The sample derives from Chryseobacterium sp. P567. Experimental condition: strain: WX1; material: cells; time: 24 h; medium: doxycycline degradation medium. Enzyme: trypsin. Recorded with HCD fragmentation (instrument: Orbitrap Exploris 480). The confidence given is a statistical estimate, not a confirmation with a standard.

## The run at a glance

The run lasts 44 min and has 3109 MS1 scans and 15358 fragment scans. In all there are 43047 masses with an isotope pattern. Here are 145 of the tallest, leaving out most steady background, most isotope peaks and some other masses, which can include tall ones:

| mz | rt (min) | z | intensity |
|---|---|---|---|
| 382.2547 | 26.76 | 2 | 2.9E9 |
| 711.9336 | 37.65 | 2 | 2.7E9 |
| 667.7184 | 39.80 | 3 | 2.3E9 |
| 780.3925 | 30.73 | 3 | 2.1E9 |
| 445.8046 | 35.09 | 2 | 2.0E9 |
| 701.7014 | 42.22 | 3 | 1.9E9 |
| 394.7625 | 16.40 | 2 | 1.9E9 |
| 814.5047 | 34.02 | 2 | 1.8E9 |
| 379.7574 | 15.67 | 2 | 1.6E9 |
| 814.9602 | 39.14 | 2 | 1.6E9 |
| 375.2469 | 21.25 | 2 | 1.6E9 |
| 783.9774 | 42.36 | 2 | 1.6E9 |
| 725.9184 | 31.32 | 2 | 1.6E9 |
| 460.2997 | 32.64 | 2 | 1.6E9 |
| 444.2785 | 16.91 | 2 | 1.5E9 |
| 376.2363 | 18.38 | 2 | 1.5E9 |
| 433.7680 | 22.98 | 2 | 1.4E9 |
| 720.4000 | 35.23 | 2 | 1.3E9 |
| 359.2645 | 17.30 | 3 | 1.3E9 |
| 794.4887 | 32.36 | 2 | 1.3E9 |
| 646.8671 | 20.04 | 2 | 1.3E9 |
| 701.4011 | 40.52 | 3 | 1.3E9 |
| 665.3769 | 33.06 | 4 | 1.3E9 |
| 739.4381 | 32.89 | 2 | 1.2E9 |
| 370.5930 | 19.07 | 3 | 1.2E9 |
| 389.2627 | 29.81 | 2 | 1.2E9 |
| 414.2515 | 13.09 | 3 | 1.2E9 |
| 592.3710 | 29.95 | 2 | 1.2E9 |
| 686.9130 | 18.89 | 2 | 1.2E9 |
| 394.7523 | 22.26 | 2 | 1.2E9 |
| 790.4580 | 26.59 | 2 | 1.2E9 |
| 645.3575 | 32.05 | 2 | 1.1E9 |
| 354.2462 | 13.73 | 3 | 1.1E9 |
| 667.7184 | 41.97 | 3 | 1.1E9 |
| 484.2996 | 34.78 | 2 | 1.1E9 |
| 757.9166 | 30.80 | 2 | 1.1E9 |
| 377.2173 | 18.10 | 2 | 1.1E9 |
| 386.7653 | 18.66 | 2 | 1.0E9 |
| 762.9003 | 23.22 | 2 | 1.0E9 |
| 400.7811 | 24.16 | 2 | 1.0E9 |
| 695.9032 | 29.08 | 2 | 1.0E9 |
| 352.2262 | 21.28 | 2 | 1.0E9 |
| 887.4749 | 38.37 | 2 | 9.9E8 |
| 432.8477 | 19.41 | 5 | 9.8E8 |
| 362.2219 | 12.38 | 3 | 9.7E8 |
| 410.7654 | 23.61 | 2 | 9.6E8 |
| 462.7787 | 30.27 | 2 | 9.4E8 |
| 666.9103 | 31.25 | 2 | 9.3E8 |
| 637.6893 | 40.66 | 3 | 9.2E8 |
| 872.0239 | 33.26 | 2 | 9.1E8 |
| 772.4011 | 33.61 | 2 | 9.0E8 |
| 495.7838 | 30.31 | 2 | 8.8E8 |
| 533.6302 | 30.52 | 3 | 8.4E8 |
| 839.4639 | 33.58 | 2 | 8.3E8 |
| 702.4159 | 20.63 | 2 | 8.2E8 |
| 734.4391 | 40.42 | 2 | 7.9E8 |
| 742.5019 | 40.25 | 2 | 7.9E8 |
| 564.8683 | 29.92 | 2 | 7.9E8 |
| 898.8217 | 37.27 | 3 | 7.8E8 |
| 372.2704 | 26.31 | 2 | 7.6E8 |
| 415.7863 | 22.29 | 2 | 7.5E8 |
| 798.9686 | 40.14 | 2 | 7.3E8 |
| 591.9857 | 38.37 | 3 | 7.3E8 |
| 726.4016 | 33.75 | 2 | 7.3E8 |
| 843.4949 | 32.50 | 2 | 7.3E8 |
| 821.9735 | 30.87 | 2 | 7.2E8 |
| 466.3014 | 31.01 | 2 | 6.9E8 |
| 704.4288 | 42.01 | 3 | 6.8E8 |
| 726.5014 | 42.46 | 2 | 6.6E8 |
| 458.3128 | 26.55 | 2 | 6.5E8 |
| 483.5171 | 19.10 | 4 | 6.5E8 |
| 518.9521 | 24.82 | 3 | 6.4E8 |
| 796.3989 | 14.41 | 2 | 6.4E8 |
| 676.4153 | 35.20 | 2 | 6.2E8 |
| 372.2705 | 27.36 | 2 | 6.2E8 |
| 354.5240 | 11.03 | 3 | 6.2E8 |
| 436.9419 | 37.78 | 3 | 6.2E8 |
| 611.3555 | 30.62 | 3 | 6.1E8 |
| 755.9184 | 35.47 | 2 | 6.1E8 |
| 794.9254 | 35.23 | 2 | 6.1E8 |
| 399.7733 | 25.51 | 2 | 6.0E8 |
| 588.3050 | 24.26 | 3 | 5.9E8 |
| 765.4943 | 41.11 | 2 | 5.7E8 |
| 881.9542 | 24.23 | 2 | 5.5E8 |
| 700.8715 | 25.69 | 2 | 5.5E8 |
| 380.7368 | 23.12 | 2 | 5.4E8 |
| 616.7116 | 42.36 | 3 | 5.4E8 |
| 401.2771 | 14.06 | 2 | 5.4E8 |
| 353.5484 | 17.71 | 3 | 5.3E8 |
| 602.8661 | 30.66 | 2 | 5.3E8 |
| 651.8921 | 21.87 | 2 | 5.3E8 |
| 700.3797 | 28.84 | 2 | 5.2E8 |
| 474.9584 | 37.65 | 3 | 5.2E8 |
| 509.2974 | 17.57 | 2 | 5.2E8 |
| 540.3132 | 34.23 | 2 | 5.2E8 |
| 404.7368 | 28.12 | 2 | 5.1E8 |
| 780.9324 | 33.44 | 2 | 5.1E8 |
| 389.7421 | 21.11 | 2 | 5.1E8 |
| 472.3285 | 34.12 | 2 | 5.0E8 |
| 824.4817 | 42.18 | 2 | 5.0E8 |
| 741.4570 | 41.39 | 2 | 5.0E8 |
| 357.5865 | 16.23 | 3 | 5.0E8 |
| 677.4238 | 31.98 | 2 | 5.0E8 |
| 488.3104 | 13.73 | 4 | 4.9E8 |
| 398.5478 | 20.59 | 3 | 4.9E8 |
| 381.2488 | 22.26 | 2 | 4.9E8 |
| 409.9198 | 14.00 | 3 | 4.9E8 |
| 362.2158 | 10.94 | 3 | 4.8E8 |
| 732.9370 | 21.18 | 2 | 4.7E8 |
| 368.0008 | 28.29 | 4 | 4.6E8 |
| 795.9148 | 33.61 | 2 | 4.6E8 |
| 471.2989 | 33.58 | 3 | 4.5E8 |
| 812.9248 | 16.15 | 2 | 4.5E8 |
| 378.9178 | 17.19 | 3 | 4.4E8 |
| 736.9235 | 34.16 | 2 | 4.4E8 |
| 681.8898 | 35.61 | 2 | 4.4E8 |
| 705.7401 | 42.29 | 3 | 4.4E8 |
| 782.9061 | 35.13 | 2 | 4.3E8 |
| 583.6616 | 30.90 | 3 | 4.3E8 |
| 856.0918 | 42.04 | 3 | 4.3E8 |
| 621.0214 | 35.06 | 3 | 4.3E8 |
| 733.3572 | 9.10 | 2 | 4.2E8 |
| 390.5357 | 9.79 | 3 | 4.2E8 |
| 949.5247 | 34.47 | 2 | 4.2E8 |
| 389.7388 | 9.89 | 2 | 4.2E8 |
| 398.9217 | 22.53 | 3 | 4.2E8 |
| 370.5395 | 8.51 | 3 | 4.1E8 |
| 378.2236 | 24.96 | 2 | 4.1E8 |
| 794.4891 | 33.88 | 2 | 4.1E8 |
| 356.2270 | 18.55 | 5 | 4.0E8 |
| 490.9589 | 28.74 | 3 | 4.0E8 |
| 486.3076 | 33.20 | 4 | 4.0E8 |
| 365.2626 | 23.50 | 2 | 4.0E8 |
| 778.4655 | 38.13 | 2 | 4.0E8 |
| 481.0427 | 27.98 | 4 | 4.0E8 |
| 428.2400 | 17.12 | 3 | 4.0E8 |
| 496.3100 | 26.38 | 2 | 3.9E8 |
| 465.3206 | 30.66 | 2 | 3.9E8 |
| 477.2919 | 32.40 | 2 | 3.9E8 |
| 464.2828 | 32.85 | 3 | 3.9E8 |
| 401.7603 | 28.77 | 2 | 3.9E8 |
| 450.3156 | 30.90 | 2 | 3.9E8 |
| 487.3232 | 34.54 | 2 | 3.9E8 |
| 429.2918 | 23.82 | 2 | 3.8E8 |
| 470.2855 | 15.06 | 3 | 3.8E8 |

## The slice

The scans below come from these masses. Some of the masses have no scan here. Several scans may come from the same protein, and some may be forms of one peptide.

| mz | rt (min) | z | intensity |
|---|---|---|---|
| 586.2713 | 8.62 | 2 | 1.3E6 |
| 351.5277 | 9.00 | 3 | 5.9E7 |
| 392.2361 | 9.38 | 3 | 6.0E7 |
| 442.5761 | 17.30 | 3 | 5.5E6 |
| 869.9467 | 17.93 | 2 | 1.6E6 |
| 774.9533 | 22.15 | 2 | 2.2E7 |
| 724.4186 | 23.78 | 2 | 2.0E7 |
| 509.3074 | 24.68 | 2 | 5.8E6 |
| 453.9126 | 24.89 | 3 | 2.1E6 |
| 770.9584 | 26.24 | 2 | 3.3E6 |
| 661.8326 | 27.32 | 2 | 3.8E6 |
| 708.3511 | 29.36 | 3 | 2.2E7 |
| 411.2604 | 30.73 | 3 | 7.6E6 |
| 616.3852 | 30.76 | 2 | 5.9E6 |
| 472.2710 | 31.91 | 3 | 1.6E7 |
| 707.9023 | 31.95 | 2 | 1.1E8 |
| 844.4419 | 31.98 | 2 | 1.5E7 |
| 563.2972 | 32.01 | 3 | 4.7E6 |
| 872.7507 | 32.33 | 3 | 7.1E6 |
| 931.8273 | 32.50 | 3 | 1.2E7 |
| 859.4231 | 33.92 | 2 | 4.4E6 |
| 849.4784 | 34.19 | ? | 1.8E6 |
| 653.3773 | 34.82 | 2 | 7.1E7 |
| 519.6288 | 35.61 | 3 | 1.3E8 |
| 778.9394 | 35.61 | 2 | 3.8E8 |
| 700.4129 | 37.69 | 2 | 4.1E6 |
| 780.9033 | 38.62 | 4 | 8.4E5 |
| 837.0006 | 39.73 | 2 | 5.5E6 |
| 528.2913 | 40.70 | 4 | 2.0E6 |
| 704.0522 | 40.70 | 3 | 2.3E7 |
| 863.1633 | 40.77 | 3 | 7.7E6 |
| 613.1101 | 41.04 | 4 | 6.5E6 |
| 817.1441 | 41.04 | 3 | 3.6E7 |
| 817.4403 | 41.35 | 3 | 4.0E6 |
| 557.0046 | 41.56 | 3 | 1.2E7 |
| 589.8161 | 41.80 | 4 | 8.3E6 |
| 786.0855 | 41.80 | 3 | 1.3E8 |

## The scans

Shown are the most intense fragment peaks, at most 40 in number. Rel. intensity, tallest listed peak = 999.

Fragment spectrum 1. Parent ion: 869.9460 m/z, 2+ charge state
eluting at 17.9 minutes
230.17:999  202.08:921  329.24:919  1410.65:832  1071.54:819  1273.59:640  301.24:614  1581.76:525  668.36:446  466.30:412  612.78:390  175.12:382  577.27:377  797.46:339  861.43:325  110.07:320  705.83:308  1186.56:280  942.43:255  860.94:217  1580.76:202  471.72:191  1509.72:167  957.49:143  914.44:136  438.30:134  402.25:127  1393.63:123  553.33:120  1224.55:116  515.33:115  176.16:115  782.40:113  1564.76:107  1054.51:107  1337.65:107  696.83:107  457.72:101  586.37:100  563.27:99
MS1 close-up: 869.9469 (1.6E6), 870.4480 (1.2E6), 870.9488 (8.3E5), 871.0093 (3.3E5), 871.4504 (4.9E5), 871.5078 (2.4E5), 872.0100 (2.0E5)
Possible identities:
1. [TMT6plex]-VHSDNC[Carbamidomethyl]PNAINLR | firm, 99%
From: Bifunctional (P)ppGpp synthetase/guanosine-3',5'-bis(Diphosphate) 3'-pyrophosphohydrolase (EG352_00405, A0AAD0YPB6, Chryseobacterium indologenes)
Annotated peaks: 175.12 [y1] | 402.25 [y3] | 515.33 [y4] | 586.37 [y5] | 797.46 [y7] | 957.49 [y8] | 1071.54 [y9] | 1186.56 [y10] | 1273.59 [y11] | 1410.65 [y12] | 705.83 [y12++] | 329.24 [b1] | 466.30 [b2] | 553.33 [b3] | 668.36 [b4] | 782.40 [b5] | 942.43 [b6] | 471.72 [b6++] | 577.27 [b8++] | 1224.55 [b9] | 612.78 [b9++] | 1337.65 [b10] | 1564.76 [b12] | 1054.51 [y9-NH3] | 1393.63 [y12-NH3] | 696.83 [y12-H2O++] | 301.24 [a1] | 438.30 [a2] | 914.44 [a6] | 860.94 [precursor-H2O++] | 861.43 [precursor-NH3++] | 110.07 [immonium H] | 230.17 [tag ion]

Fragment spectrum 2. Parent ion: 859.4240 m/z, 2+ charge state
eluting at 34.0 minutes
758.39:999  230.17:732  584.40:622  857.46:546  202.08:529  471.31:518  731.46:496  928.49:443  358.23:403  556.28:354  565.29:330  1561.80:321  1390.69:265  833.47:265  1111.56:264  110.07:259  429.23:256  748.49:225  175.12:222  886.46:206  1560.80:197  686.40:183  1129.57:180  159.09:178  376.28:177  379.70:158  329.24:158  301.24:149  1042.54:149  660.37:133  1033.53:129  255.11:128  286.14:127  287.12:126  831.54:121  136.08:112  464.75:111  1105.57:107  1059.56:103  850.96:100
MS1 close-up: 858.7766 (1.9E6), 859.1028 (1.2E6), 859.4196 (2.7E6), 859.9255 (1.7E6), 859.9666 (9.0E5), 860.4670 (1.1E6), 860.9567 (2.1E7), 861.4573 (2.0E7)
Possible identities:
1. [TMT6plex]-AEVNDVANSVLDGAD | good, 85%
2. something else | speculative, 15%
From: Pyruvate kinase (pyk, A0A411DI40, Chryseobacterium indologenes)
Annotated peaks: 758.39 [b5] | 857.46 [b6] | 928.49 [b7] | 1042.54 [b8] | 1129.57 [b9] | 1111.56 [b9-H2O] | 286.14 [internal DVA] | 230.17 [tag ion]

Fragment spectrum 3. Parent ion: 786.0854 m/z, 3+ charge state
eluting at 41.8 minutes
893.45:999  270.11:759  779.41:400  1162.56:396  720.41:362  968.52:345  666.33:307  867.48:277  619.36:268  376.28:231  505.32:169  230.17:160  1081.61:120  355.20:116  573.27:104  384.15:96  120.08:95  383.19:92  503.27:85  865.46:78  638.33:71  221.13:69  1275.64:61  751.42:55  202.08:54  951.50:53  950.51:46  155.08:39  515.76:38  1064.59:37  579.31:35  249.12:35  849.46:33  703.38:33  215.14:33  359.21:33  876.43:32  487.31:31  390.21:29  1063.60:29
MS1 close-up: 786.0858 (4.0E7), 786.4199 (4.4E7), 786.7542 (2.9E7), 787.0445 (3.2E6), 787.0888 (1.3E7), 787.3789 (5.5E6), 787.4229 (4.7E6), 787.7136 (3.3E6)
Possible identities:
1. [TMT6plex]-EGSYLNPGDILTFTNEK[TMT6plex] | firm, 99%
From: Pyruvate kinase (pyk, A0A411DI40, Chryseobacterium indologenes)
Annotated peaks: 376.28 [y1] | 505.32 [y2] | 619.36 [y3] | 720.41 [y4] | 867.48 [y5] | 968.52 [y6] | 1081.61 [y7] | 359.21 [b1] | 503.27 [b3] | 666.33 [b4] | 779.41 [b5] | 893.45 [b6] | 1162.56 [b9] | 1275.64 [b10] | 487.31 [y2-H2O] | 703.38 [y4-NH3] | 849.46 [y5-H2O] | 950.51 [y6-H2O] | 951.50 [y6-NH3] | 1063.60 [y7-H2O] | 1064.59 [y7-NH3] | 876.43 [b6-NH3] | 638.33 [a4] | 751.42 [a5] | 865.46 [a6] | 155.08 [internal PG] | 215.14 [internal LT] | 221.13 [internal TF-CO] | 249.12 [internal TF] | 270.11 [internal PGD] | 383.19 [internal PGDI] | 384.15 [internal NPGD] | 120.08 [immonium F] | 230.17 [tag ion]

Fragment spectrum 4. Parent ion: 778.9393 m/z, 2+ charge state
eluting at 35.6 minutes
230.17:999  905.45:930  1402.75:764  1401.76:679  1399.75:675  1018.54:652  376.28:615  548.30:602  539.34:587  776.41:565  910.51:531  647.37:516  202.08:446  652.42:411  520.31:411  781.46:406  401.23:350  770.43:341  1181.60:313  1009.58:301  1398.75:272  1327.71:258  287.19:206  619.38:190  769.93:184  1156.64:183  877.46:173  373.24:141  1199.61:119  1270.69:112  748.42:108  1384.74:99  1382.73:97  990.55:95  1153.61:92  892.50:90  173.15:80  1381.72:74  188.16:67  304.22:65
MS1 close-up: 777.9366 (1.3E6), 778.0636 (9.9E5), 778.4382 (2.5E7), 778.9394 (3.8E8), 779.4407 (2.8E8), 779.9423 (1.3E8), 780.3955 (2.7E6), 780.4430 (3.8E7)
Possible identities:
1. [TMT6plex]-GNFVEELYK[TMT6plex] | firm, 99%
From: Glucokinase (EU348_16205, A0A411DQJ4, Chryseobacterium indologenes)
Annotated peaks: 376.28 [y1] | 539.34 [y2] | 652.42 [y3] | 781.46 [y4] | 910.51 [y5] | 1009.58 [y6] | 1156.64 [y7] | 1270.69 [y8] | 287.19 [b1] | 401.23 [b2] | 548.30 [b3] | 647.37 [b4] | 776.41 [b5] | 905.45 [b6] | 1018.54 [b7] | 1181.60 [b8] | 892.50 [y5-H2O] | 373.24 [a2] | 520.31 [a3] | 619.38 [a4] | 748.42 [a5] | 877.46 [a6] | 990.55 [a7] | 1153.61 [a8] | 769.93 [precursor-H2O++] | 770.43 [precursor-NH3++] | 230.17 [tag ion]

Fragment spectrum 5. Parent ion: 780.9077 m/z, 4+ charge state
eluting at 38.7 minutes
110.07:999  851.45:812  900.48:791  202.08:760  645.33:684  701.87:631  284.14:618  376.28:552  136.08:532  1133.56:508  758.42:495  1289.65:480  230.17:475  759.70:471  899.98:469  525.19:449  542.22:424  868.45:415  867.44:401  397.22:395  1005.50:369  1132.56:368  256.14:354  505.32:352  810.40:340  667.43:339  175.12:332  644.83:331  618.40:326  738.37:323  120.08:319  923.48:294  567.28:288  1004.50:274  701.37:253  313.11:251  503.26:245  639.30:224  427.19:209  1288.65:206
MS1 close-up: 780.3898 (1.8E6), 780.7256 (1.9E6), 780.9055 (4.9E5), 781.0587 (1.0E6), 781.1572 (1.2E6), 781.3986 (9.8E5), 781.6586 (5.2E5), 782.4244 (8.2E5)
Possible identities:
1. [TMT6plex]-SAYGMALLEDNHLEAIYTSGHLEK[TMT6plex] | tentative, 60%
2. something else | tentative, 40%
From: Glucokinase (EU348_16205, A0A411DQJ4, Chryseobacterium indologenes), if the peptide is right
Annotated peaks: 376.28 [y1] | 505.32 [y2] | 618.40 [y3] | 810.40 [b6] | 110.07 [immonium H] | 136.08 [immonium Y] | 230.17 [tag ion]

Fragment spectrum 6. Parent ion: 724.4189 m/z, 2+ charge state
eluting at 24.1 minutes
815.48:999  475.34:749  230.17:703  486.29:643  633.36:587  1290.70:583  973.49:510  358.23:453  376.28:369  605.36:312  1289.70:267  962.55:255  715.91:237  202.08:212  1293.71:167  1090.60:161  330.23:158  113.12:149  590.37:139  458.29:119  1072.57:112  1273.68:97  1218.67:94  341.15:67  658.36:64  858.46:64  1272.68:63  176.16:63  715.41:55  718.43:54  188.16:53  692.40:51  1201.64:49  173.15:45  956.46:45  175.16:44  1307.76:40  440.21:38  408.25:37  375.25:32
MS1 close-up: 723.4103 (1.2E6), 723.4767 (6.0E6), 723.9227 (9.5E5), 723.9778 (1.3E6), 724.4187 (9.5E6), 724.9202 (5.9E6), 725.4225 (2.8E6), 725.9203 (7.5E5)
Possible identities:
1. [TMT6plex]-QQFPQDVK[TMT6plex] | firm, 99%
From: Pyruvate kinase (pyk, A0A411DI40, Chryseobacterium indologenes)
Annotated peaks: 376.28 [y1] | 475.34 [y2] | 590.37 [y3] | 718.43 [y4] | 815.48 [y5] | 408.25 [y5++] | 962.55 [y6] | 1090.60 [y7] | 358.23 [b1] | 486.29 [b2] | 633.36 [b3] | 858.46 [b5] | 973.49 [b6] | 1072.57 [b7] | 956.46 [b6-NH3] | 330.23 [a1] | 458.29 [a2] | 605.36 [a3] | 715.41 [precursor-H2O++] | 715.91 [precursor-NH3++] | 341.15 [internal PQD] | 440.21 [internal PQDV] | 230.17 [tag ion]

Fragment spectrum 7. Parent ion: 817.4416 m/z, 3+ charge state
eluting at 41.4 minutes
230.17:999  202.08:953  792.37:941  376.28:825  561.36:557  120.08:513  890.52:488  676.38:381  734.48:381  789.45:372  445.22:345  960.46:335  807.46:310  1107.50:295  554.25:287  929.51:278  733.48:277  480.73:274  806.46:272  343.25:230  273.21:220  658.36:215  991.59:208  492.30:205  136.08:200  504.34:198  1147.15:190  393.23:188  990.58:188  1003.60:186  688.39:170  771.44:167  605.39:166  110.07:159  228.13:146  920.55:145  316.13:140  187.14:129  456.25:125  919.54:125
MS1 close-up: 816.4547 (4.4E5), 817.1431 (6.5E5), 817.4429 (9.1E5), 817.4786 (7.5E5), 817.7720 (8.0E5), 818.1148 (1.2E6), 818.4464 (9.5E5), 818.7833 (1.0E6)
Possible identities:
1. [TMT6plex]-NFADDPAM[Oxidation]IGGLITLDGQK[TMT6plex] | firm, 99%
From: Acetyl-coenzyme A carboxylase carboxyl transferase subunit alpha (accA, A0A411DHZ3, Chryseobacterium indologenes)
Annotated peaks: 376.28 [y1] | 504.34 [y2] | 561.36 [y3] | 676.38 [y4] | 890.52 [y6] | 1003.60 [y7] | 792.37 [b5] | 960.46 [b7] | 1107.50 [b8] | 228.13 [internal IGG] | 316.13 [internal PAM[Oxidation]] | 120.08 [immonium F] | 230.17 [tag ion]

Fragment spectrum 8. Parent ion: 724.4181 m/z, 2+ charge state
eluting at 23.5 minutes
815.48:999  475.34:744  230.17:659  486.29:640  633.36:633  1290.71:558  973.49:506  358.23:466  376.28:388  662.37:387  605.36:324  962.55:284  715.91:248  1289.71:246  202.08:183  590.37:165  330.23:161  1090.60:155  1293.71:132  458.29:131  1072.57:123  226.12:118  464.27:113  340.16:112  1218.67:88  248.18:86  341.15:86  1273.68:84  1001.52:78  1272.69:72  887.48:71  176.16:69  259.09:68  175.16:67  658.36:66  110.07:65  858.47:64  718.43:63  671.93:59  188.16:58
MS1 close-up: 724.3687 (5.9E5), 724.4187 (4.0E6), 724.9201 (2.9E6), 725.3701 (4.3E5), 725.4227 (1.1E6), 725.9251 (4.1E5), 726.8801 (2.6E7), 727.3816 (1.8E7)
The same precursor as scan 6. The peaks in common include scan 6's b7, y1, y2, y3, y4, y5, y6 and y7.
Possible identities:
1. [TMT6plex]-QQFPQDVK[TMT6plex] | firm, 99%
From: Pyruvate kinase (pyk, A0A411DI40, Chryseobacterium indologenes)
Annotated peaks: 376.28 [y1] | 475.34 [y2] | 590.37 [y3] | 718.43 [y4] | 815.48 [y5] | 962.55 [y6] | 1090.60 [y7] | 358.23 [b1] | 486.29 [b2] | 633.36 [b3] | 858.47 [b5] | 973.49 [b6] | 1072.57 [b7] | 330.23 [a1] | 458.29 [a2] | 605.36 [a3] | 715.91 [precursor-NH3++] | 226.12 [internal PQ] | 341.15 [internal PQD] | 230.17 [tag ion]

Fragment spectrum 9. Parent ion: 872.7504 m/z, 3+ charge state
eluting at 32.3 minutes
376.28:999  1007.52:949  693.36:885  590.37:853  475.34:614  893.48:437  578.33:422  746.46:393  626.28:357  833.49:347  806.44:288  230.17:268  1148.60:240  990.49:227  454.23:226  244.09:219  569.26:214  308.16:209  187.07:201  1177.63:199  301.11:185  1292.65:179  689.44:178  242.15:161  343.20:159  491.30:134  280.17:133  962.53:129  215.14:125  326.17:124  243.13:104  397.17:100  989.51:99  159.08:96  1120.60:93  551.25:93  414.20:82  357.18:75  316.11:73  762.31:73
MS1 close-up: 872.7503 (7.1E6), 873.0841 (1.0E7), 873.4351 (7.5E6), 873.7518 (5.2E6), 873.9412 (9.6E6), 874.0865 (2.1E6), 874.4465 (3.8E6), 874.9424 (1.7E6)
Possible identities:
1. ELMDQYQTC[Carbamidomethyl]SLVGEESGVDVK[TMT6plex] | good, 90%
From: Acetyl-coenzyme A carboxylase carboxyl transferase subunit alpha (accA, A0A411DHZ3, Chryseobacterium indologenes)
Annotated peaks: 376.28 [y1] | 475.34 [y2] | 590.37 [y3] | 689.44 [y4] | 746.46 [y5] | 833.49 [y6] | 962.53 [y7] | 1148.60 [y9] | 243.13 [b2] | 762.31 [b6-H2O] | 215.14 [a2] | 316.11 [internal GEE] | 230.17 [tag ion]

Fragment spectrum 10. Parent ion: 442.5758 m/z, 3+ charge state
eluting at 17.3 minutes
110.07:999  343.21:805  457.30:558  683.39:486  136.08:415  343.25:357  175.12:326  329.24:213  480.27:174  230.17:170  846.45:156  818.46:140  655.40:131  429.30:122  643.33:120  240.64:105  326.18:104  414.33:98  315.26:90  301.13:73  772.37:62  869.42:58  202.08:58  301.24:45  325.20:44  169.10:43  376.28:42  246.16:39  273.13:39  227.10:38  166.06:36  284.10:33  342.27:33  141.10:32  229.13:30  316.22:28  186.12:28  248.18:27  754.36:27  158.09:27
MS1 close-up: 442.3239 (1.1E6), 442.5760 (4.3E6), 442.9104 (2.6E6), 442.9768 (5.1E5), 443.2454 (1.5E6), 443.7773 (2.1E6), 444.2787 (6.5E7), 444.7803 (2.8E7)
Possible identities:
1. [TMT6plex]-NLPEYHPAR | good, 95%
From: Phenylalanine--tRNA ligase alpha subunit (pheS, A0A411DQ78, Chryseobacterium indologenes)
Annotated peaks: 175.12 [y1] | 246.16 [y2] | 343.21 [y3] | 480.27 [y4] | 240.64 [y4++] | 643.33 [y5] | 772.37 [y6] | 869.42 [y7] | 457.30 [b2] | 683.39 [b4] | 846.45 [b5] | 158.09 [y1-NH3] | 229.13 [y2-NH3] | 325.20 [y3-H2O] | 326.18 [y3-NH3] | 754.36 [y6-H2O] | 316.22 [a1] | 429.30 [a2] | 655.40 [a4] | 818.46 [a5] | 141.10 [internal PA-CO] | 169.10 [internal PA] | 227.10 [internal PE] | 273.13 [internal YH-CO] | 301.13 [internal YH] | 110.07 [immonium H] | 136.08 [immonium Y] | 230.17 [tag ion]

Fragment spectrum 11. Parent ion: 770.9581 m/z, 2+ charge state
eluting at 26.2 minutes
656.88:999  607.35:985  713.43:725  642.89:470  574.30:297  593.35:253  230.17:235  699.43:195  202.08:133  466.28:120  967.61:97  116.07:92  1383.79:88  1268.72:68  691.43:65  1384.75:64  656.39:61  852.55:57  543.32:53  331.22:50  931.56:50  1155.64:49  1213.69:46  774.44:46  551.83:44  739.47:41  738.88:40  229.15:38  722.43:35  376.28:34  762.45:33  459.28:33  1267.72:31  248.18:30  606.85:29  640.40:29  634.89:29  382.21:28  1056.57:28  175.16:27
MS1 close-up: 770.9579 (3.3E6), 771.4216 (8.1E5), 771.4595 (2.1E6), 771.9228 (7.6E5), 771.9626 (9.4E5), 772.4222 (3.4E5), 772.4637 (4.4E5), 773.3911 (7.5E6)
Possible identities:
1. [TMT6plex]-TQDK[TMT6plex]PGQVLP | firm, 99%
From: Large ribosomal subunit protein uL11 (rplK, A0A1Z3W4Y3, Chryseobacterium indologenes)
Annotated peaks: 116.07 [y1] | 229.15 [y2] | 967.61 [y7] | 331.22 [b1] | 459.28 [b2] | 574.30 [b3] | 931.56 [b4] | 543.32 [b6++] | 1213.69 [b7] | 607.35 [b7++] | 656.88 [b8++] | 713.43 [b9++] | 762.45 [precursor-NH3++] | 382.21 [internal PGQV] | 640.40 [internal K[TMT6plex]PGQ] | 230.17 [tag ion]

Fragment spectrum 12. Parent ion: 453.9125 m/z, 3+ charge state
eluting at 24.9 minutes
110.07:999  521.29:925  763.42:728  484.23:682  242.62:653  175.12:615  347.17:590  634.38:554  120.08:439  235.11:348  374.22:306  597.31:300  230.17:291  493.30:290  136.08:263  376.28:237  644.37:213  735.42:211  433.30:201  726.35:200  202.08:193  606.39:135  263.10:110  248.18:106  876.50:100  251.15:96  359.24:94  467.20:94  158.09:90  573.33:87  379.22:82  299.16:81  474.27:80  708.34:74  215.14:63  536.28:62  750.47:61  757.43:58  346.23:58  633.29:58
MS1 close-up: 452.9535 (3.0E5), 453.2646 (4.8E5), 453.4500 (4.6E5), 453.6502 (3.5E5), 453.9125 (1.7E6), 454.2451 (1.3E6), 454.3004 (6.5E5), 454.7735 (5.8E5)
Possible identities:
1. [TMT6plex]-GSFLELHGDR | firm, 99%
From: Acetyl-coenzyme A carboxylase carboxyl transferase subunit alpha (accA, A0A411DHZ3, Chryseobacterium indologenes)
Annotated peaks: 175.12 [y1] | 347.17 [y3] | 484.23 [y4] | 242.62 [y4++] | 597.31 [y5] | 299.16 [y5++] | 726.35 [y6] | 374.22 [b2] | 521.29 [b3] | 634.38 [b4] | 763.42 [b5] | 876.50 [b6] | 158.09 [y1-NH3] | 467.20 [y4-NH3] | 708.34 [y6-H2O] | 346.23 [a2] | 493.30 [a3] | 735.42 [a5] | 235.11 [internal SF] | 251.15 [internal LH] | 110.07 [immonium H] | 120.08 [immonium F] | 230.17 [tag ion]

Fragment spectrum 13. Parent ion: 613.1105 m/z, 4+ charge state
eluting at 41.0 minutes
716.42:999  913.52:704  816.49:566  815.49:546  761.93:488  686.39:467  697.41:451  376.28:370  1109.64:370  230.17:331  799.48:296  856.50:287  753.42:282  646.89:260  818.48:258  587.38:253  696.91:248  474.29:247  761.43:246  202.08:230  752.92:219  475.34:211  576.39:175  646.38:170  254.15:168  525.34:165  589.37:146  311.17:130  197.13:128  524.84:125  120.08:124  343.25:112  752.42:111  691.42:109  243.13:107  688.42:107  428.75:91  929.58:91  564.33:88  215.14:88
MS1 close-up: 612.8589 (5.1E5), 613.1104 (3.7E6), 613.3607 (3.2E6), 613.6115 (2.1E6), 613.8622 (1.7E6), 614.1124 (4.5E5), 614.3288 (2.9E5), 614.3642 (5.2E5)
Possible identities:
1. [TMT6plex]-LMLEVIETNEK[TMT6plex]DTVK[TMT6plex] | firm, 99%
From: Pyruvate kinase (pyk, A0A411DI40, Chryseobacterium indologenes)
Annotated peaks: 376.28 [y1] | 475.34 [y2] | 576.39 [y3] | 691.42 [y4] | 524.84 [y5++] | 589.37 [y6++] | 646.38 [y7++] | 696.91 [y8++] | 761.43 [y9++] | 343.25 [b1] | 474.29 [b2] | 587.38 [b3] | 716.42 [b4] | 815.49 [b5] | 752.42 [y9-H2O++] | 215.14 [internal LE-CO] | 243.13 [internal LE] | 230.17 [tag ion] | 646.89 [y7++ iso1] | 816.49 [b5 iso1]

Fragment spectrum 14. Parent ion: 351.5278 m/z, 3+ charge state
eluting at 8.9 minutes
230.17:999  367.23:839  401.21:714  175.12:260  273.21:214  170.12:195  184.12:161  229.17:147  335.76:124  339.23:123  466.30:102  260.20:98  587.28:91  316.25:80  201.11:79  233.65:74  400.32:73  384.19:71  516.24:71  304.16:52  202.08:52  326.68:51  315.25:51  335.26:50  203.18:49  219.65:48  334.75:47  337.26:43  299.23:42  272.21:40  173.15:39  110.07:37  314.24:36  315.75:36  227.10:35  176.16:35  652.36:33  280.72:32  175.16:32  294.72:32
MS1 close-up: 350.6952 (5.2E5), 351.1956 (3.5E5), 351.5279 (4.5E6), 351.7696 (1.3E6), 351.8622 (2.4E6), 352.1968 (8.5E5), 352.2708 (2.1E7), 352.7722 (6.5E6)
Possible identities:
1. [TMT6plex]-HVADPER | firm, 99%
From: Glucose-1-phosphate thymidylyltransferase (rfbA, A0A411DR41, Chryseobacterium indologenes)
Annotated peaks: 175.12 [y1] | 304.16 [y2] | 401.21 [y3] | 201.11 [y3++] | 516.24 [y4] | 587.28 [y5] | 367.23 [b1] | 184.12 [b1++] | 466.30 [b2] | 233.65 [b2++] | 652.36 [b4] | 326.68 [b4++] | 384.19 [y3-NH3] | 339.23 [a1] | 227.10 [internal PE] | 110.07 [immonium H] | 230.17 [tag ion]

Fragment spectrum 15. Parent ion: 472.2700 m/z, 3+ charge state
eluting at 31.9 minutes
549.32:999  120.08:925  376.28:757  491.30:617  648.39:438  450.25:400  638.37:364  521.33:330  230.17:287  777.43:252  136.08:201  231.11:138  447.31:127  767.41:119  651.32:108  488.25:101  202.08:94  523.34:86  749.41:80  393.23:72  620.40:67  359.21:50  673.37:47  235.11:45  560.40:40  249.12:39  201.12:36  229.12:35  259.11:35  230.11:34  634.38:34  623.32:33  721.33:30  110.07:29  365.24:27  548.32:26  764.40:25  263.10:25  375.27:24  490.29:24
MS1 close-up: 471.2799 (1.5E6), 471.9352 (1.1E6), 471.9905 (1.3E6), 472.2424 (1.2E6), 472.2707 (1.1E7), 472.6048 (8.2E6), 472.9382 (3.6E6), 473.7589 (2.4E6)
Possible identities:
1. [TMT6plex]-YGVVEFDK[TMT6plex] | firm, 99%
From: Glucose-1-phosphate thymidylyltransferase (rfbA, A0A411DR41, Chryseobacterium indologenes)
Annotated peaks: 376.28 [y1] | 491.30 [y2] | 638.37 [y3] | 767.41 [y4] | 393.23 [b1] | 450.25 [b2] | 549.32 [b3] | 648.39 [b4] | 777.43 [b5] | 365.24 [a1] | 521.33 [a3] | 620.40 [a4] | 201.12 [internal VE-CO] | 229.12 [internal VE] | 235.11 [internal FD-CO] | 263.10 [internal FD] | 120.08 [immonium F] | 136.08 [immonium Y] | 230.17 [tag ion]

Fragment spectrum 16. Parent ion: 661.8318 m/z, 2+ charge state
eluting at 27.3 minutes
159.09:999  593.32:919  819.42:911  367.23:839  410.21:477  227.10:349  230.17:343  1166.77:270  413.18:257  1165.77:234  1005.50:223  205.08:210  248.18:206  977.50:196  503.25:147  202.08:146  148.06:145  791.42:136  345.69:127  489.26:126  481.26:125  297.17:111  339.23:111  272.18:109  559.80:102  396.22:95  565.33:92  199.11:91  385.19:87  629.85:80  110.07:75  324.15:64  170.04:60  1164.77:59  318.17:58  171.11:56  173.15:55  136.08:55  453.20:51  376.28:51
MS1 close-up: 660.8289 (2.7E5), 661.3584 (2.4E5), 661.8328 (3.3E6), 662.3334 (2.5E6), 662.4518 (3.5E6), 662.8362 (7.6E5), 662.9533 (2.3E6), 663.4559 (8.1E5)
Possible identities:
1. [TMT6plex]-HPEPEWLGE | firm, 99%
From: Glucokinase (EU348_16205, A0A411DQJ4, Chryseobacterium indologenes)
Annotated peaks: 148.06 [y1] | 205.08 [y2] | 318.17 [y3] | 367.23 [b1] | 593.32 [b3] | 345.69 [b4++] | 819.42 [b5] | 410.21 [b5++] | 1005.50 [b6] | 503.25 [b6++] | 559.80 [b7++] | 339.23 [a1] | 565.33 [a3] | 791.42 [a5] | 977.50 [a6] | 171.11 [internal LG] | 199.11 [internal PE-CO] | 227.10 [internal PE] | 324.15 [internal PEP] | 413.18 [internal PEW] | 453.20 [internal PEPE] | 110.07 [immonium H] | 159.09 [immonium W] | 230.17 [tag ion]

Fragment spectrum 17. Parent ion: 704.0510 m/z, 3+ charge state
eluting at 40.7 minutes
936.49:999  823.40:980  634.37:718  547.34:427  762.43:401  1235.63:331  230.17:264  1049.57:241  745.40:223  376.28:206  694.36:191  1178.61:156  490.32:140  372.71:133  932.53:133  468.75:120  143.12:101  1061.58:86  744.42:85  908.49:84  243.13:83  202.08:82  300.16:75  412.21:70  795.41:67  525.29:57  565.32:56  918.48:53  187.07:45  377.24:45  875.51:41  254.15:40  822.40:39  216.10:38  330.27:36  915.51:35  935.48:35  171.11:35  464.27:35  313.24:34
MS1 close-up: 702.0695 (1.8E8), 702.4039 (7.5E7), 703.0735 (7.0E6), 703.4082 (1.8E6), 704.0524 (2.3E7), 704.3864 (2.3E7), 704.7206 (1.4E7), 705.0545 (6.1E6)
Possible identities:
1. [TMT6plex]-FSTEELIEGIQSGNK[TMT6plex] | firm, 99%
From: Methylmalonyl Co-A mutase-associated GTPase MeaB (meaB, A0A411DP42, Chryseobacterium indologenes)
Annotated peaks: 376.28 [y1] | 490.32 [y2] | 547.34 [y3] | 634.37 [y4] | 762.43 [y5] | 875.51 [y6] | 932.53 [y7] | 1061.58 [y8] | 377.24 [b1] | 464.27 [b2] | 565.32 [b3] | 694.36 [b4] | 823.40 [b5] | 936.49 [b6] | 1049.57 [b7] | 1178.61 [b8] | 1235.63 [b9] | 744.42 [y5-H2O] | 745.40 [y5-NH3] | 372.71 [y5-H2O++] | 915.51 [y7-NH3] | 918.48 [b6-H2O] | 795.41 [a5] | 908.49 [a6] | 143.12 [internal GI-CO] | 171.11 [internal GI] | 187.07 [internal EG] | 216.10 [internal QS] | 243.13 [internal EL] | 300.16 [internal IEG] | 230.17 [tag ion]

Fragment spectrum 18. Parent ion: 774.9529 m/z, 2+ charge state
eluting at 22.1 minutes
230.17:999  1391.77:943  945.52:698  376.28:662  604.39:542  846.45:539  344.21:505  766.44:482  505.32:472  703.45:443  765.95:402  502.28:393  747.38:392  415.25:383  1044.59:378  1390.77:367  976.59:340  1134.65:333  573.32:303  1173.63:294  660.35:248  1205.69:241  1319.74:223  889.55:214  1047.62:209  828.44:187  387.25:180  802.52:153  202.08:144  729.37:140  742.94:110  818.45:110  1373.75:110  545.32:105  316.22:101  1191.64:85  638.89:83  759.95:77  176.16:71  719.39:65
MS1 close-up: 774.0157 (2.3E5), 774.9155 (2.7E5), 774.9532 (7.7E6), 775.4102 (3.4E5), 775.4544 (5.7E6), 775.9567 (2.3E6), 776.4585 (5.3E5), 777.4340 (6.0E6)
Possible identities:
1. [TMT6plex]-NASASSVVVEK[TMT6plex] | firm, 99%
From: Phenylalanine--tRNA ligase alpha subunit (pheS, A0A411DQ78, Chryseobacterium indologenes)
Annotated peaks: 376.28 [y1] | 505.32 [y2] | 604.39 [y3] | 703.45 [y4] | 802.52 [y5] | 889.55 [y6] | 976.59 [y7] | 1047.62 [y8] | 1134.65 [y9] | 1205.69 [y10] | 344.21 [b1] | 415.25 [b2] | 502.28 [b3] | 573.32 [b4] | 660.35 [b5] | 747.38 [b6] | 846.45 [b7] | 945.52 [b8] | 1044.59 [b9] | 1173.63 [b10] | 729.37 [b6-H2O] | 828.44 [b7-H2O] | 316.22 [a1] | 387.25 [a2] | 545.32 [a4] | 719.39 [a6] | 818.45 [a7] | 765.95 [precursor-H2O++] | 766.44 [precursor-NH3++] | 230.17 [tag ion]

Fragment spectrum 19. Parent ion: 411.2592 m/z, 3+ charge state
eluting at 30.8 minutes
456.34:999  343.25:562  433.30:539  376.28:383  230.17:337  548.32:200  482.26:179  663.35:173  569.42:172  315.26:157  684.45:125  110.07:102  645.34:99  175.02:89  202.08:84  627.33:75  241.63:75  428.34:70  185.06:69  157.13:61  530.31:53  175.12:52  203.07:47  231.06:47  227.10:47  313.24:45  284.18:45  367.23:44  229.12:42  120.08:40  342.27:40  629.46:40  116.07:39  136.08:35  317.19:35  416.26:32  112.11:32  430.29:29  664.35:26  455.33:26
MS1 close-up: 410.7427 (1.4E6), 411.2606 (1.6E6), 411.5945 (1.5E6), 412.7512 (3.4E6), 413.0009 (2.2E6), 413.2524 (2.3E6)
Possible identities:
1. [TMT6plex]-ILIDDGK[TMT6plex] | good, 95%
From: Pyruvate kinase (pyk, A0A411DI40, Chryseobacterium indologenes)
Annotated peaks: 376.28 [y1] | 433.30 [y2] | 548.32 [y3] | 663.35 [y4] | 343.25 [b1] | 456.34 [b2] | 569.42 [b3] | 684.45 [b4] | 530.31 [y3-H2O] | 645.34 [y4-H2O] | 315.26 [a1] | 428.34 [a2] | 203.07 [internal DD-CO] | 229.12 [internal ID] | 231.06 [internal DD] | 230.17 [tag ion]

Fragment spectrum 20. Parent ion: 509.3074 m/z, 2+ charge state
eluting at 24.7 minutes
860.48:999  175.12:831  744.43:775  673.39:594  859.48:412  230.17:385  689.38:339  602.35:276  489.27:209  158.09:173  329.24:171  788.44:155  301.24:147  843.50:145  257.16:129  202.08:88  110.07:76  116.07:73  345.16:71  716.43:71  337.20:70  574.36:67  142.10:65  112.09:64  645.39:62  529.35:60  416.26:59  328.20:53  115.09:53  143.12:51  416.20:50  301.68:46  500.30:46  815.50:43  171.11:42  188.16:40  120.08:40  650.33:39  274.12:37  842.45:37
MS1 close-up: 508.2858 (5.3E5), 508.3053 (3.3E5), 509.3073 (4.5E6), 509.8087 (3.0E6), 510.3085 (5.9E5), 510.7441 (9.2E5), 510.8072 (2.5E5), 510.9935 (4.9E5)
Possible identities:
1. [TMT6plex]-VC[Carbamidomethyl]LAAVR | firm, 99%
From: Pyruvate kinase (pyk, A0A411DI40, Chryseobacterium indologenes)
Annotated peaks: 175.12 [y1] | 416.26 [y4] | 529.35 [y5] | 689.38 [y6] | 329.24 [b1] | 489.27 [b2] | 602.35 [b3] | 673.39 [b4] | 744.43 [b5] | 843.50 [b6] | 158.09 [y1-NH3] | 257.16 [y2-NH3] | 328.20 [y3-NH3] | 301.24 [a1] | 574.36 [a3] | 645.39 [a4] | 716.43 [a5] | 815.50 [a6] | 500.30 [precursor-H2O++] | 143.12 [internal AV-CO] | 171.11 [internal AV] | 274.12 [internal C[Carbamidomethyl]L] | 345.16 [internal C[Carbamidomethyl]LA] | 416.20 [internal C[Carbamidomethyl]LAA] | 112.09 [immonium R-NH3] | 230.17 [tag ion]

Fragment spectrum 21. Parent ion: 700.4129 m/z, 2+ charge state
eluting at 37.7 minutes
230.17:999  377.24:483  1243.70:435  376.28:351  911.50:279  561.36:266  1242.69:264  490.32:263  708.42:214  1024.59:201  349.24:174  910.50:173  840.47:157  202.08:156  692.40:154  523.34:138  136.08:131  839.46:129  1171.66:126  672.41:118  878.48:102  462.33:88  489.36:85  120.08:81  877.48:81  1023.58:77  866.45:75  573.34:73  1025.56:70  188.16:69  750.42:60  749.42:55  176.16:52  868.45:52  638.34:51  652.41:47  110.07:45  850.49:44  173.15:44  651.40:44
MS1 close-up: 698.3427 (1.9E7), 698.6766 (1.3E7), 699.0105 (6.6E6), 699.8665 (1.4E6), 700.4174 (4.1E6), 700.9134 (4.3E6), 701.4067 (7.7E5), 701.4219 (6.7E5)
Possible identities:
1. [TMT6plex]-FIAMGQFK[TMT6plex] | firm, 99%
From: Acetyl-coenzyme A carboxylase carboxyl transferase subunit alpha (accA, A0A411DHZ3, Chryseobacterium indologenes)
Annotated peaks: 376.28 [y1] | 523.34 [y2] | 651.40 [y3] | 708.42 [y4] | 839.46 [y5] | 910.50 [y6] | 1023.58 [y7] | 377.24 [b1] | 490.32 [b2] | 561.36 [b3] | 692.40 [b4] | 749.42 [b5] | 877.48 [b6] | 349.24 [a1] | 462.33 [a2] | 120.08 [immonium F] | 230.17 [tag ion]

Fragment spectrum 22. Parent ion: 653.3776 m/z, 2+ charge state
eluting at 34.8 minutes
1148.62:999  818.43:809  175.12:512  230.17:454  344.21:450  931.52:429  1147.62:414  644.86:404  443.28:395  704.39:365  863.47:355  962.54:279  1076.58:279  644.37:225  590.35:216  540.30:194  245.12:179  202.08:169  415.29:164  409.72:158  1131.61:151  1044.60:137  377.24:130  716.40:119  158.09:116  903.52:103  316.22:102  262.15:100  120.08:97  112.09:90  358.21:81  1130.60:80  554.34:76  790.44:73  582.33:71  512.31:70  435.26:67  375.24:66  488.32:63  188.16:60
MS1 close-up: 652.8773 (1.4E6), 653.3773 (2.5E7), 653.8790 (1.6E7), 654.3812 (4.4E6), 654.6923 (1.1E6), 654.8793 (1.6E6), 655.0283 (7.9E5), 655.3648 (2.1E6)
Possible identities:
1. [TMT6plex]-NVFNNLLSR | firm, 99%
From: Bifunctional (P)ppGpp synthetase/guanosine-3',5'-bis(Diphosphate) 3'-pyrophosphohydrolase (EG352_00405, A0AAD0YPB6, Chryseobacterium indologenes)
Annotated peaks: 175.12 [y1] | 262.15 [y2] | 375.24 [y3] | 488.32 [y4] | 716.40 [y6] | 863.47 [y7] | 962.54 [y8] | 344.21 [b1] | 443.28 [b2] | 590.35 [b3] | 704.39 [b4] | 818.43 [b5] | 931.52 [b6] | 1044.60 [b7] | 158.09 [y1-NH3] | 245.12 [y2-NH3] | 358.21 [y3-NH3] | 316.22 [a1] | 415.29 [a2] | 790.44 [a5] | 903.52 [a6] | 644.37 [precursor-H2O++] | 644.86 [precursor-NH3++] | 112.09 [immonium R-NH3] | 120.08 [immonium F] | 230.17 [tag ion]

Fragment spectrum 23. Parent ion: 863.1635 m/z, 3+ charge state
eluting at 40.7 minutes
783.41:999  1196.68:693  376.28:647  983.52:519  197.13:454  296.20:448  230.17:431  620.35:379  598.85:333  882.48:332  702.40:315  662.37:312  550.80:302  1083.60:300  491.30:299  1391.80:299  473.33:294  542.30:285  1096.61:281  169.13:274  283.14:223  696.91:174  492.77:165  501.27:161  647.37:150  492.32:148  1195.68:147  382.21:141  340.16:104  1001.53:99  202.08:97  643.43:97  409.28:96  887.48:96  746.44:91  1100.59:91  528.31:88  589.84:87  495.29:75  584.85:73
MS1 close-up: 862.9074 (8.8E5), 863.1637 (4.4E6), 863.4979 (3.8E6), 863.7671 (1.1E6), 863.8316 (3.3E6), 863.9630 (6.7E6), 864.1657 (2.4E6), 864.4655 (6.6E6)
Possible identities:
1. TQDK[TMT6plex]PGQVLPVVITVYEDK[TMT6plex] | firm, 99%
From: Large ribosomal subunit protein uL11 (rplK, A0A1Z3W4Y3, Chryseobacterium indologenes)
Annotated peaks: 376.28 [y1] | 491.30 [y2] | 620.35 [y3] | 783.41 [y4] | 882.48 [y5] | 983.52 [y6] | 1096.61 [y7] | 1195.68 [y8] | 1391.80 [y10] | 702.40 [b4] | 492.77 [b7++] | 1083.60 [b8] | 542.30 [b8++] | 1196.68 [b9] | 598.85 [b9++] | 647.37 [b10++] | 696.91 [b11++] | 746.44 [b12++] | 589.84 [b9-H2O++] | 169.13 [internal PV-CO] | 197.13 [internal PV] | 283.14 [internal PGQ] | 296.20 [internal PVV] | 382.21 [internal PGQV] | 409.28 [internal VLPV] | 495.29 [internal PGQVL] | 230.17 [tag ion]

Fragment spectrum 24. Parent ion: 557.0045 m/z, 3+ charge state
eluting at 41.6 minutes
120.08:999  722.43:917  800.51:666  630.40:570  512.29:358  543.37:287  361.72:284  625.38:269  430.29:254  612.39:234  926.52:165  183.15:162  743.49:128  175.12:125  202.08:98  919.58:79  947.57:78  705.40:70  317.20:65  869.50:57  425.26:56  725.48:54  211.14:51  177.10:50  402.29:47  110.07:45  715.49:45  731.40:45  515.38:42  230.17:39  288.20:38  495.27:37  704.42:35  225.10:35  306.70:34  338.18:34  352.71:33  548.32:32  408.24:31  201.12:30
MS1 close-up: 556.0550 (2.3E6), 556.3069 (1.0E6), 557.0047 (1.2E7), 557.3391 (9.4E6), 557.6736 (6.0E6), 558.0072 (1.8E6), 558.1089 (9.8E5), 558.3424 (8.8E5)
Possible identities:
1. [TMT6plex]-SLISLGFPLSHLR | tentative, 50%
2. [TMT6plex]-SLISLGFPISHLR | tentative, 50%
Mass alone cannot separate the I and L versions.
From: ABC transporter permease (EG352_19070, A0AAD1DWY5, Chryseobacterium indologenes)
Annotated peaks for the leading candidate: 175.12 [y1] | 288.20 [y2] | 425.26 [y3] | 512.29 [y4] | 625.38 [y5] | 722.43 [y6] | 361.72 [y6++] | 869.50 [y7] | 926.52 [y8] | 317.20 [b1] | 430.29 [b2] | 543.37 [b3] | 630.40 [b4] | 743.49 [b5] | 800.51 [b6] | 947.57 [b7] | 408.24 [y3-NH3] | 495.27 [y4-NH3] | 704.42 [y6-H2O] | 705.40 [y6-NH3] | 352.71 [y6-H2O++] | 612.39 [b4-H2O] | 725.48 [b5-H2O] | 402.29 [a2] | 515.38 [a3] | 715.49 [a5] | 919.58 [a7] | 183.15 [internal PL-CO] | 201.12 [internal IS] | 211.14 [internal PL] | 225.10 [internal SH] | 338.18 [internal LSH] | 548.32 [internal PLSHL] | 110.07 [immonium H] | 120.08 [immonium F] | 230.17 [tag ion]

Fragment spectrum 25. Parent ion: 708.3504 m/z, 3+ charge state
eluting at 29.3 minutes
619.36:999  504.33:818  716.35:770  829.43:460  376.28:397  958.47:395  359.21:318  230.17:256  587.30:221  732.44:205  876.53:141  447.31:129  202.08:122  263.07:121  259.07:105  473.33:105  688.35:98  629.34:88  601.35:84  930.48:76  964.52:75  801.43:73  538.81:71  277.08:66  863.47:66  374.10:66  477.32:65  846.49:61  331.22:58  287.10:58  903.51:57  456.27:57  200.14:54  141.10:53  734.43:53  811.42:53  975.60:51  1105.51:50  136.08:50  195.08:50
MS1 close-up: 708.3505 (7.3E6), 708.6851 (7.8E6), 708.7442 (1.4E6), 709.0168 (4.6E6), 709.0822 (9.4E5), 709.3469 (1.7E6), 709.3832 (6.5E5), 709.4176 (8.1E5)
Possible identities:
1. [TMT6plex]-EPMELEM[Oxidation]DGNIDGAK[TMT6plex] | firm, 99%
From: Rhodanese-like domain-containing protein (EU348_16500, A0A411DQU1, Chryseobacterium indologenes)
Annotated peaks: 376.28 [y1] | 447.31 [y2] | 504.33 [y3] | 619.36 [y4] | 732.44 [y5] | 846.49 [y6] | 903.51 [y7] | 359.21 [b1] | 456.27 [b2] | 587.30 [b3] | 716.35 [b4] | 829.43 [b5] | 958.47 [b6] | 1105.51 [b7] | 601.35 [y4-H2O] | 811.42 [b5-H2O] | 331.22 [a1] | 688.35 [a4] | 801.43 [a5] | 930.48 [a6] | 259.07 [internal EM[Oxidation]-H2O] | 263.07 [internal M[Oxidation]D] | 277.08 [internal EM[Oxidation]] | 287.10 [internal DGN] | 230.17 [tag ion]

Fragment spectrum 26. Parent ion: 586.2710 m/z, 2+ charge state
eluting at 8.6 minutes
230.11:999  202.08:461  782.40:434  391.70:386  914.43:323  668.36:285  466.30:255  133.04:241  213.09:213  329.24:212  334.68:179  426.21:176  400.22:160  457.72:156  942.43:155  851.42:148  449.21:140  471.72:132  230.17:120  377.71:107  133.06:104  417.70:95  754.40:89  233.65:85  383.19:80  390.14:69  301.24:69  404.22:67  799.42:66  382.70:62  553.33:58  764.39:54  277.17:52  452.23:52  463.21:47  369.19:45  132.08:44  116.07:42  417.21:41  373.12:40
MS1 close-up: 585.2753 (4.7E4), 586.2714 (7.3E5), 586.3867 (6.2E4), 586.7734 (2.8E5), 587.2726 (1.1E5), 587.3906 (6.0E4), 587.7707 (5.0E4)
Against scan 1, the neutral mass is about 567.35 Da lighter. Shared peaks include that scan's b1, b2, b3, b4, b5, b6 and b6++. Shifted by that mass: that scan's y7 to 230.11 (y2 here), y8 to 390.14 (y3 here).
Possible identities:
1. [TMT6plex]-VHSDNC[Carbamidomethyl]PN | firm, 99%
From: Bifunctional (P)ppGpp synthetase/guanosine-3',5'-bis(Diphosphate) 3'-pyrophosphohydrolase (EG352_00405, A0AAD0YPB6, Chryseobacterium indologenes)
Annotated peaks: 133.06 [y1] | 230.11 [y2] | 390.14 [y3] | 329.24 [b1] | 466.30 [b2] | 553.33 [b3] | 668.36 [b4] | 334.68 [b4++] | 782.40 [b5] | 391.70 [b5++] | 942.43 [b6] | 471.72 [b6++] | 213.09 [y2-NH3] | 373.12 [y3-NH3] | 764.39 [b5-H2O] | 382.70 [b5-H2O++] | 383.19 [b5-NH3++] | 463.21 [b6-NH3++] | 301.24 [a1] | 754.40 [a5] | 914.43 [a6] | 133.04 [immonium C(cam)] | 230.17 [tag ion]

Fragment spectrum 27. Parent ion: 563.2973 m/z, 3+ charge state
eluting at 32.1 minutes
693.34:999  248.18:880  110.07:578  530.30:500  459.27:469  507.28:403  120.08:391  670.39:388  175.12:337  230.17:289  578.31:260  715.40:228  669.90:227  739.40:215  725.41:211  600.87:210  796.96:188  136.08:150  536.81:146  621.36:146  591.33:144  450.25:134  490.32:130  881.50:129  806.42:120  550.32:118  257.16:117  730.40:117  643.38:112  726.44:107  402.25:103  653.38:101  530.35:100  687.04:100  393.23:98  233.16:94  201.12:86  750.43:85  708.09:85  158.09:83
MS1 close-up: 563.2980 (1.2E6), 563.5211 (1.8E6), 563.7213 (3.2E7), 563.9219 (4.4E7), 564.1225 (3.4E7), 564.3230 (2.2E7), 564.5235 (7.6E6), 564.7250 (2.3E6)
Possible identities:
1. [TMT6plex]-FVDMSEPYNK[TMT6plex] | good, 90%
From: Purine nucleoside phosphorylase (EG352_12140, A0A3G5YZM3, Chryseobacterium indologenes)
Annotated peaks: 490.32 [y2] | 653.38 [y3] | 750.43 [y4] | 591.33 [b3] | 120.08 [immonium F] | 136.08 [immonium Y] | 230.17 [tag ion]

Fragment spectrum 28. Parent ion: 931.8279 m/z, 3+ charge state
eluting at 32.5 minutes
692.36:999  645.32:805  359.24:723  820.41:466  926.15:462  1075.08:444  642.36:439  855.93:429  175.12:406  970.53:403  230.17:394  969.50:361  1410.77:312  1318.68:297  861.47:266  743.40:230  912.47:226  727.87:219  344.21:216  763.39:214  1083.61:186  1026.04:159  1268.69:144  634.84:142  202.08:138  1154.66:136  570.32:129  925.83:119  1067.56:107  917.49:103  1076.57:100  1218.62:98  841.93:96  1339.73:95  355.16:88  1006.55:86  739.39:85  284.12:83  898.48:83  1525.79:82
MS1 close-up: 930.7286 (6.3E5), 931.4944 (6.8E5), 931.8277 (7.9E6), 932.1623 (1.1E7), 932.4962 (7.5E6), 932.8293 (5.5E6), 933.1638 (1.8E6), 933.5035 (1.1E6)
Possible identities:
1. [TMT6plex]-NWDHK[TMT6plex]EDAANALNLTPADALR | firm, 99%
From: Acetyl-coenzyme A carboxylase carboxyl transferase subunit alpha (accA, A0A411DHZ3, Chryseobacterium indologenes)
Annotated peaks: 175.12 [y1] | 359.24 [y3] | 642.36 [y6] | 743.40 [y7] | 970.53 [y9] | 1083.61 [y10] | 1154.66 [y11] | 1339.73 [y13] | 1410.77 [y14] | 1006.55 [y17++] | 1075.08 [y18++] | 344.21 [b1] | 645.32 [b3] | 570.32 [b5++] | 634.84 [b6++] | 692.36 [b7++] | 727.87 [b8++] | 1525.79 [b9] | 763.39 [b9++] | 820.41 [b10++] | 855.93 [b11++] | 912.47 [b12++] | 969.50 [b13++] | 1026.04 [b14++] | 1076.57 [b15++] | 1067.56 [b15-H2O++] | 925.83 [precursor-H2O+++] | 926.15 [precursor-NH3+++] | 284.12 [internal PAD] | 355.16 [internal PADA] | 739.39 [internal DHK[TMT6plex]E] | 230.17 [tag ion]

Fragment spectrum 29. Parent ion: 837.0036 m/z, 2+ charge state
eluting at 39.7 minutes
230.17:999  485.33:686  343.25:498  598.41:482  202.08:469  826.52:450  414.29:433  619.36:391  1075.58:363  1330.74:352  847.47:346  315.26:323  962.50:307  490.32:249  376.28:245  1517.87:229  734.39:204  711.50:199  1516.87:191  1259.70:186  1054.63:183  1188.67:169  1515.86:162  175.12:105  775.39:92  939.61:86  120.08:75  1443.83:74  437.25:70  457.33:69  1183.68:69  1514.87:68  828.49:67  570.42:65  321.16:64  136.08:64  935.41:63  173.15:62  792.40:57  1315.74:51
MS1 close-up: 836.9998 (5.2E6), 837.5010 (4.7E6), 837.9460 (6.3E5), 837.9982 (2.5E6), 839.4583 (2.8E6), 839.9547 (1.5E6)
Possible identities:
1. [TMT6plex]-IAAIIDIDENK[TMT6plex] | good, 90%
From: Xaa-Pro aminopeptidase (EG352_03690, A0AAD0YQE6, Chryseobacterium indologenes)
Annotated peaks: 376.28 [y1] | 490.32 [y2] | 619.36 [y3] | 734.39 [y4] | 847.47 [y5] | 962.50 [y6] | 1075.58 [y7] | 1188.67 [y8] | 1259.70 [y9] | 1330.74 [y10] | 343.25 [b1] | 414.29 [b2] | 485.33 [b3] | 598.41 [b4] | 711.50 [b5] | 826.52 [b6] | 939.61 [b7] | 1054.63 [b8] | 1183.68 [b9] | 315.26 [a1] | 457.33 [a3] | 570.42 [a4] | 828.49 [precursor-NH3++] | 230.17 [tag ion]

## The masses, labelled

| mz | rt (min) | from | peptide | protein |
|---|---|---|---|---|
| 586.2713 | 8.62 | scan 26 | [TMT6plex]-VHSDNC[Carbamidomethyl]PN | Bifunctional (P)ppGpp synthetase/guanosine-3',5'-bis(Diphosphate) 3'-pyrophosphohydrolase (A0AAD0YPB6) |
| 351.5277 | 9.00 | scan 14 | [TMT6plex]-HVADPER | rfbA |
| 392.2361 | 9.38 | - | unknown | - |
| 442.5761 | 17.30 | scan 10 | [TMT6plex]-NLPEYHPAR | pheS |
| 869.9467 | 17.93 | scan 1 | [TMT6plex]-VHSDNC[Carbamidomethyl]PNAINLR | Bifunctional (P)ppGpp synthetase/guanosine-3',5'-bis(Diphosphate) 3'-pyrophosphohydrolase (A0AAD0YPB6) |
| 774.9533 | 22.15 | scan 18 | [TMT6plex]-NASASSVVVEK[TMT6plex] | pheS |
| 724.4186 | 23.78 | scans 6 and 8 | [TMT6plex]-QQFPQDVK[TMT6plex] | pyk |
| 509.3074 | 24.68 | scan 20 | [TMT6plex]-VC[Carbamidomethyl]LAAVR | pyk |
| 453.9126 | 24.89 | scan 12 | [TMT6plex]-GSFLELHGDR | accA |
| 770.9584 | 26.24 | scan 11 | [TMT6plex]-TQDK[TMT6plex]PGQVLP | rplK |
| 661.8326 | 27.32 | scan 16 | [TMT6plex]-HPEPEWLGE | Glucokinase (A0A411DQJ4) |
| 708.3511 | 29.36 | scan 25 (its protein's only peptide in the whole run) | [TMT6plex]-EPMELEM[Oxidation]DGNIDGAK[TMT6plex] | Rhodanese-like domain-containing protein (A0A411DQU1) (rests on one peptide) |
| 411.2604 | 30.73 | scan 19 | [TMT6plex]-ILIDDGK[TMT6plex] | pyk |
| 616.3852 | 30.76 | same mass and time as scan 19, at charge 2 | [TMT6plex]-ILIDDGK[TMT6plex] | pyk |
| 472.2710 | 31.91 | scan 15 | [TMT6plex]-YGVVEFDK[TMT6plex] | rfbA |
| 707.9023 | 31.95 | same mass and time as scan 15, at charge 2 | [TMT6plex]-YGVVEFDK[TMT6plex] | rfbA |
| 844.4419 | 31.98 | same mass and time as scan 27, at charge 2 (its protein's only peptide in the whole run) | [TMT6plex]-FVDMSEPYNK[TMT6plex] | Purine nucleoside phosphorylase (A0A3G5YZM3) (rests on one peptide) |
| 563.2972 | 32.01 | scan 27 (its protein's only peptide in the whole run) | [TMT6plex]-FVDMSEPYNK[TMT6plex] | Purine nucleoside phosphorylase (A0A3G5YZM3) (rests on one peptide) |
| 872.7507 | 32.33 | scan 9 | ELMDQYQTC[Carbamidomethyl]SLVGEESGVDVK[TMT6plex] | accA |
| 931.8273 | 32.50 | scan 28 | [TMT6plex]-NWDHK[TMT6plex]EDAANALNLTPADALR | accA |
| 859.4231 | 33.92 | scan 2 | [TMT6plex]-AEVNDVANSVLDGAD | pyk |
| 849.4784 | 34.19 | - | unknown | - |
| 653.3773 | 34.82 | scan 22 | [TMT6plex]-NVFNNLLSR | Bifunctional (P)ppGpp synthetase/guanosine-3',5'-bis(Diphosphate) 3'-pyrophosphohydrolase (A0AAD0YPB6) |
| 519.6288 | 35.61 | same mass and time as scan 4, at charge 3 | [TMT6plex]-GNFVEELYK[TMT6plex] | Glucokinase (A0A411DQJ4) |
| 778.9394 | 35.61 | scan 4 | [TMT6plex]-GNFVEELYK[TMT6plex] | Glucokinase (A0A411DQJ4) |
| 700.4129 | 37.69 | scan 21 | [TMT6plex]-FIAMGQFK[TMT6plex] | accA |
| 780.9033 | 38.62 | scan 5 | [TMT6plex]-SAYGMALLEDNHLEAIYTSGHLEK[TMT6plex] (uncertain) | Glucokinase (A0A411DQJ4), if the peptide is right |
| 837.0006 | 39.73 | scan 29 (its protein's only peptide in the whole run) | [TMT6plex]-IAAIIDIDENK[TMT6plex] | Xaa-Pro aminopeptidase (A0AAD0YQE6) (rests on one peptide) |
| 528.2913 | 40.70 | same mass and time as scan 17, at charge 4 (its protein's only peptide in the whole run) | [TMT6plex]-FSTEELIEGIQSGNK[TMT6plex] | meaB (rests on one peptide) |
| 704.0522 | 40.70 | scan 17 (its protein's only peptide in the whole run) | [TMT6plex]-FSTEELIEGIQSGNK[TMT6plex] | meaB (rests on one peptide) |
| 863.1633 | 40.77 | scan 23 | TQDK[TMT6plex]PGQVLPVVITVYEDK[TMT6plex] | rplK |
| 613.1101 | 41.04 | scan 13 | [TMT6plex]-LMLEVIETNEK[TMT6plex]DTVK[TMT6plex] | pyk |
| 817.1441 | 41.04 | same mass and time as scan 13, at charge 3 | [TMT6plex]-LMLEVIETNEK[TMT6plex]DTVK[TMT6plex] | pyk |
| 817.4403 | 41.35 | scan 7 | [TMT6plex]-NFADDPAM[Oxidation]IGGLITLDGQK[TMT6plex] | accA |
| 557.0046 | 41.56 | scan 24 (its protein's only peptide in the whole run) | [TMT6plex]-SLISLGFPLSHLR (I or L uncertain) | ABC transporter permease (A0AAD1DWY5) (rests on one peptide) |
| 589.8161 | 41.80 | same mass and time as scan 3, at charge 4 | [TMT6plex]-EGSYLNPGDILTFTNEK[TMT6plex] | pyk |
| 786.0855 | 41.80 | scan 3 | [TMT6plex]-EGSYLNPGDILTFTNEK[TMT6plex] | pyk |

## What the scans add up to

- Scans 1, 22 and 26: 3 peptides of Bifunctional (P)ppGpp synthetase/guanosine-3',5'-bis(Diphosphate) 3'-pyrophosphohydrolase (EG352_00405, A0AAD0YPB6, Chryseobacterium indologenes). These scans cover residues 560-568 and 627-639 of its 736 residues.
- Scans 2, 3, 6, 8, 13, 19 and 20: 6 peptides of Pyruvate kinase (pyk, A0A411DI40, Chryseobacterium indologenes). These scans cover residues 83-99, 112-119, 124-145, 297-311 and 368-374 of its 481 residues.
- Scans 4 and 16: 2 peptides of Glucokinase (EU348_16205, A0A411DQJ4, Chryseobacterium indologenes). These scans cover residues 230-238 and 243-251 of its 349 residues. Scan 5 may belong here too.
- Scans 7, 9, 12, 21 and 28: 5 peptides of Acetyl-coenzyme A carboxylase carboxyl transferase subunit alpha (accA, A0A411DHZ3, Chryseobacterium indologenes). These scans cover residues 12-32, 81-109, 237-257 and 310-317 of its 318 residues.
- Scans 10 and 18: 2 peptides of Phenylalanine--tRNA ligase alpha subunit (pheS, A0A411DQ78, Chryseobacterium indologenes). These scans cover residues 75-85 and 138-146 of its 336 residues.
- Scans 11 and 23: 2 peptides of Large ribosomal subunit protein uL11 (rplK, A0A1Z3W4Y3, Chryseobacterium indologenes). These scans cover residues 46-64 of its 148 residues.
- Scans 14 and 15: 2 peptides of Glucose-1-phosphate thymidylyltransferase (rfbA, A0A411DR41, Chryseobacterium indologenes). These scans cover residues 135-149 of its 287 residues.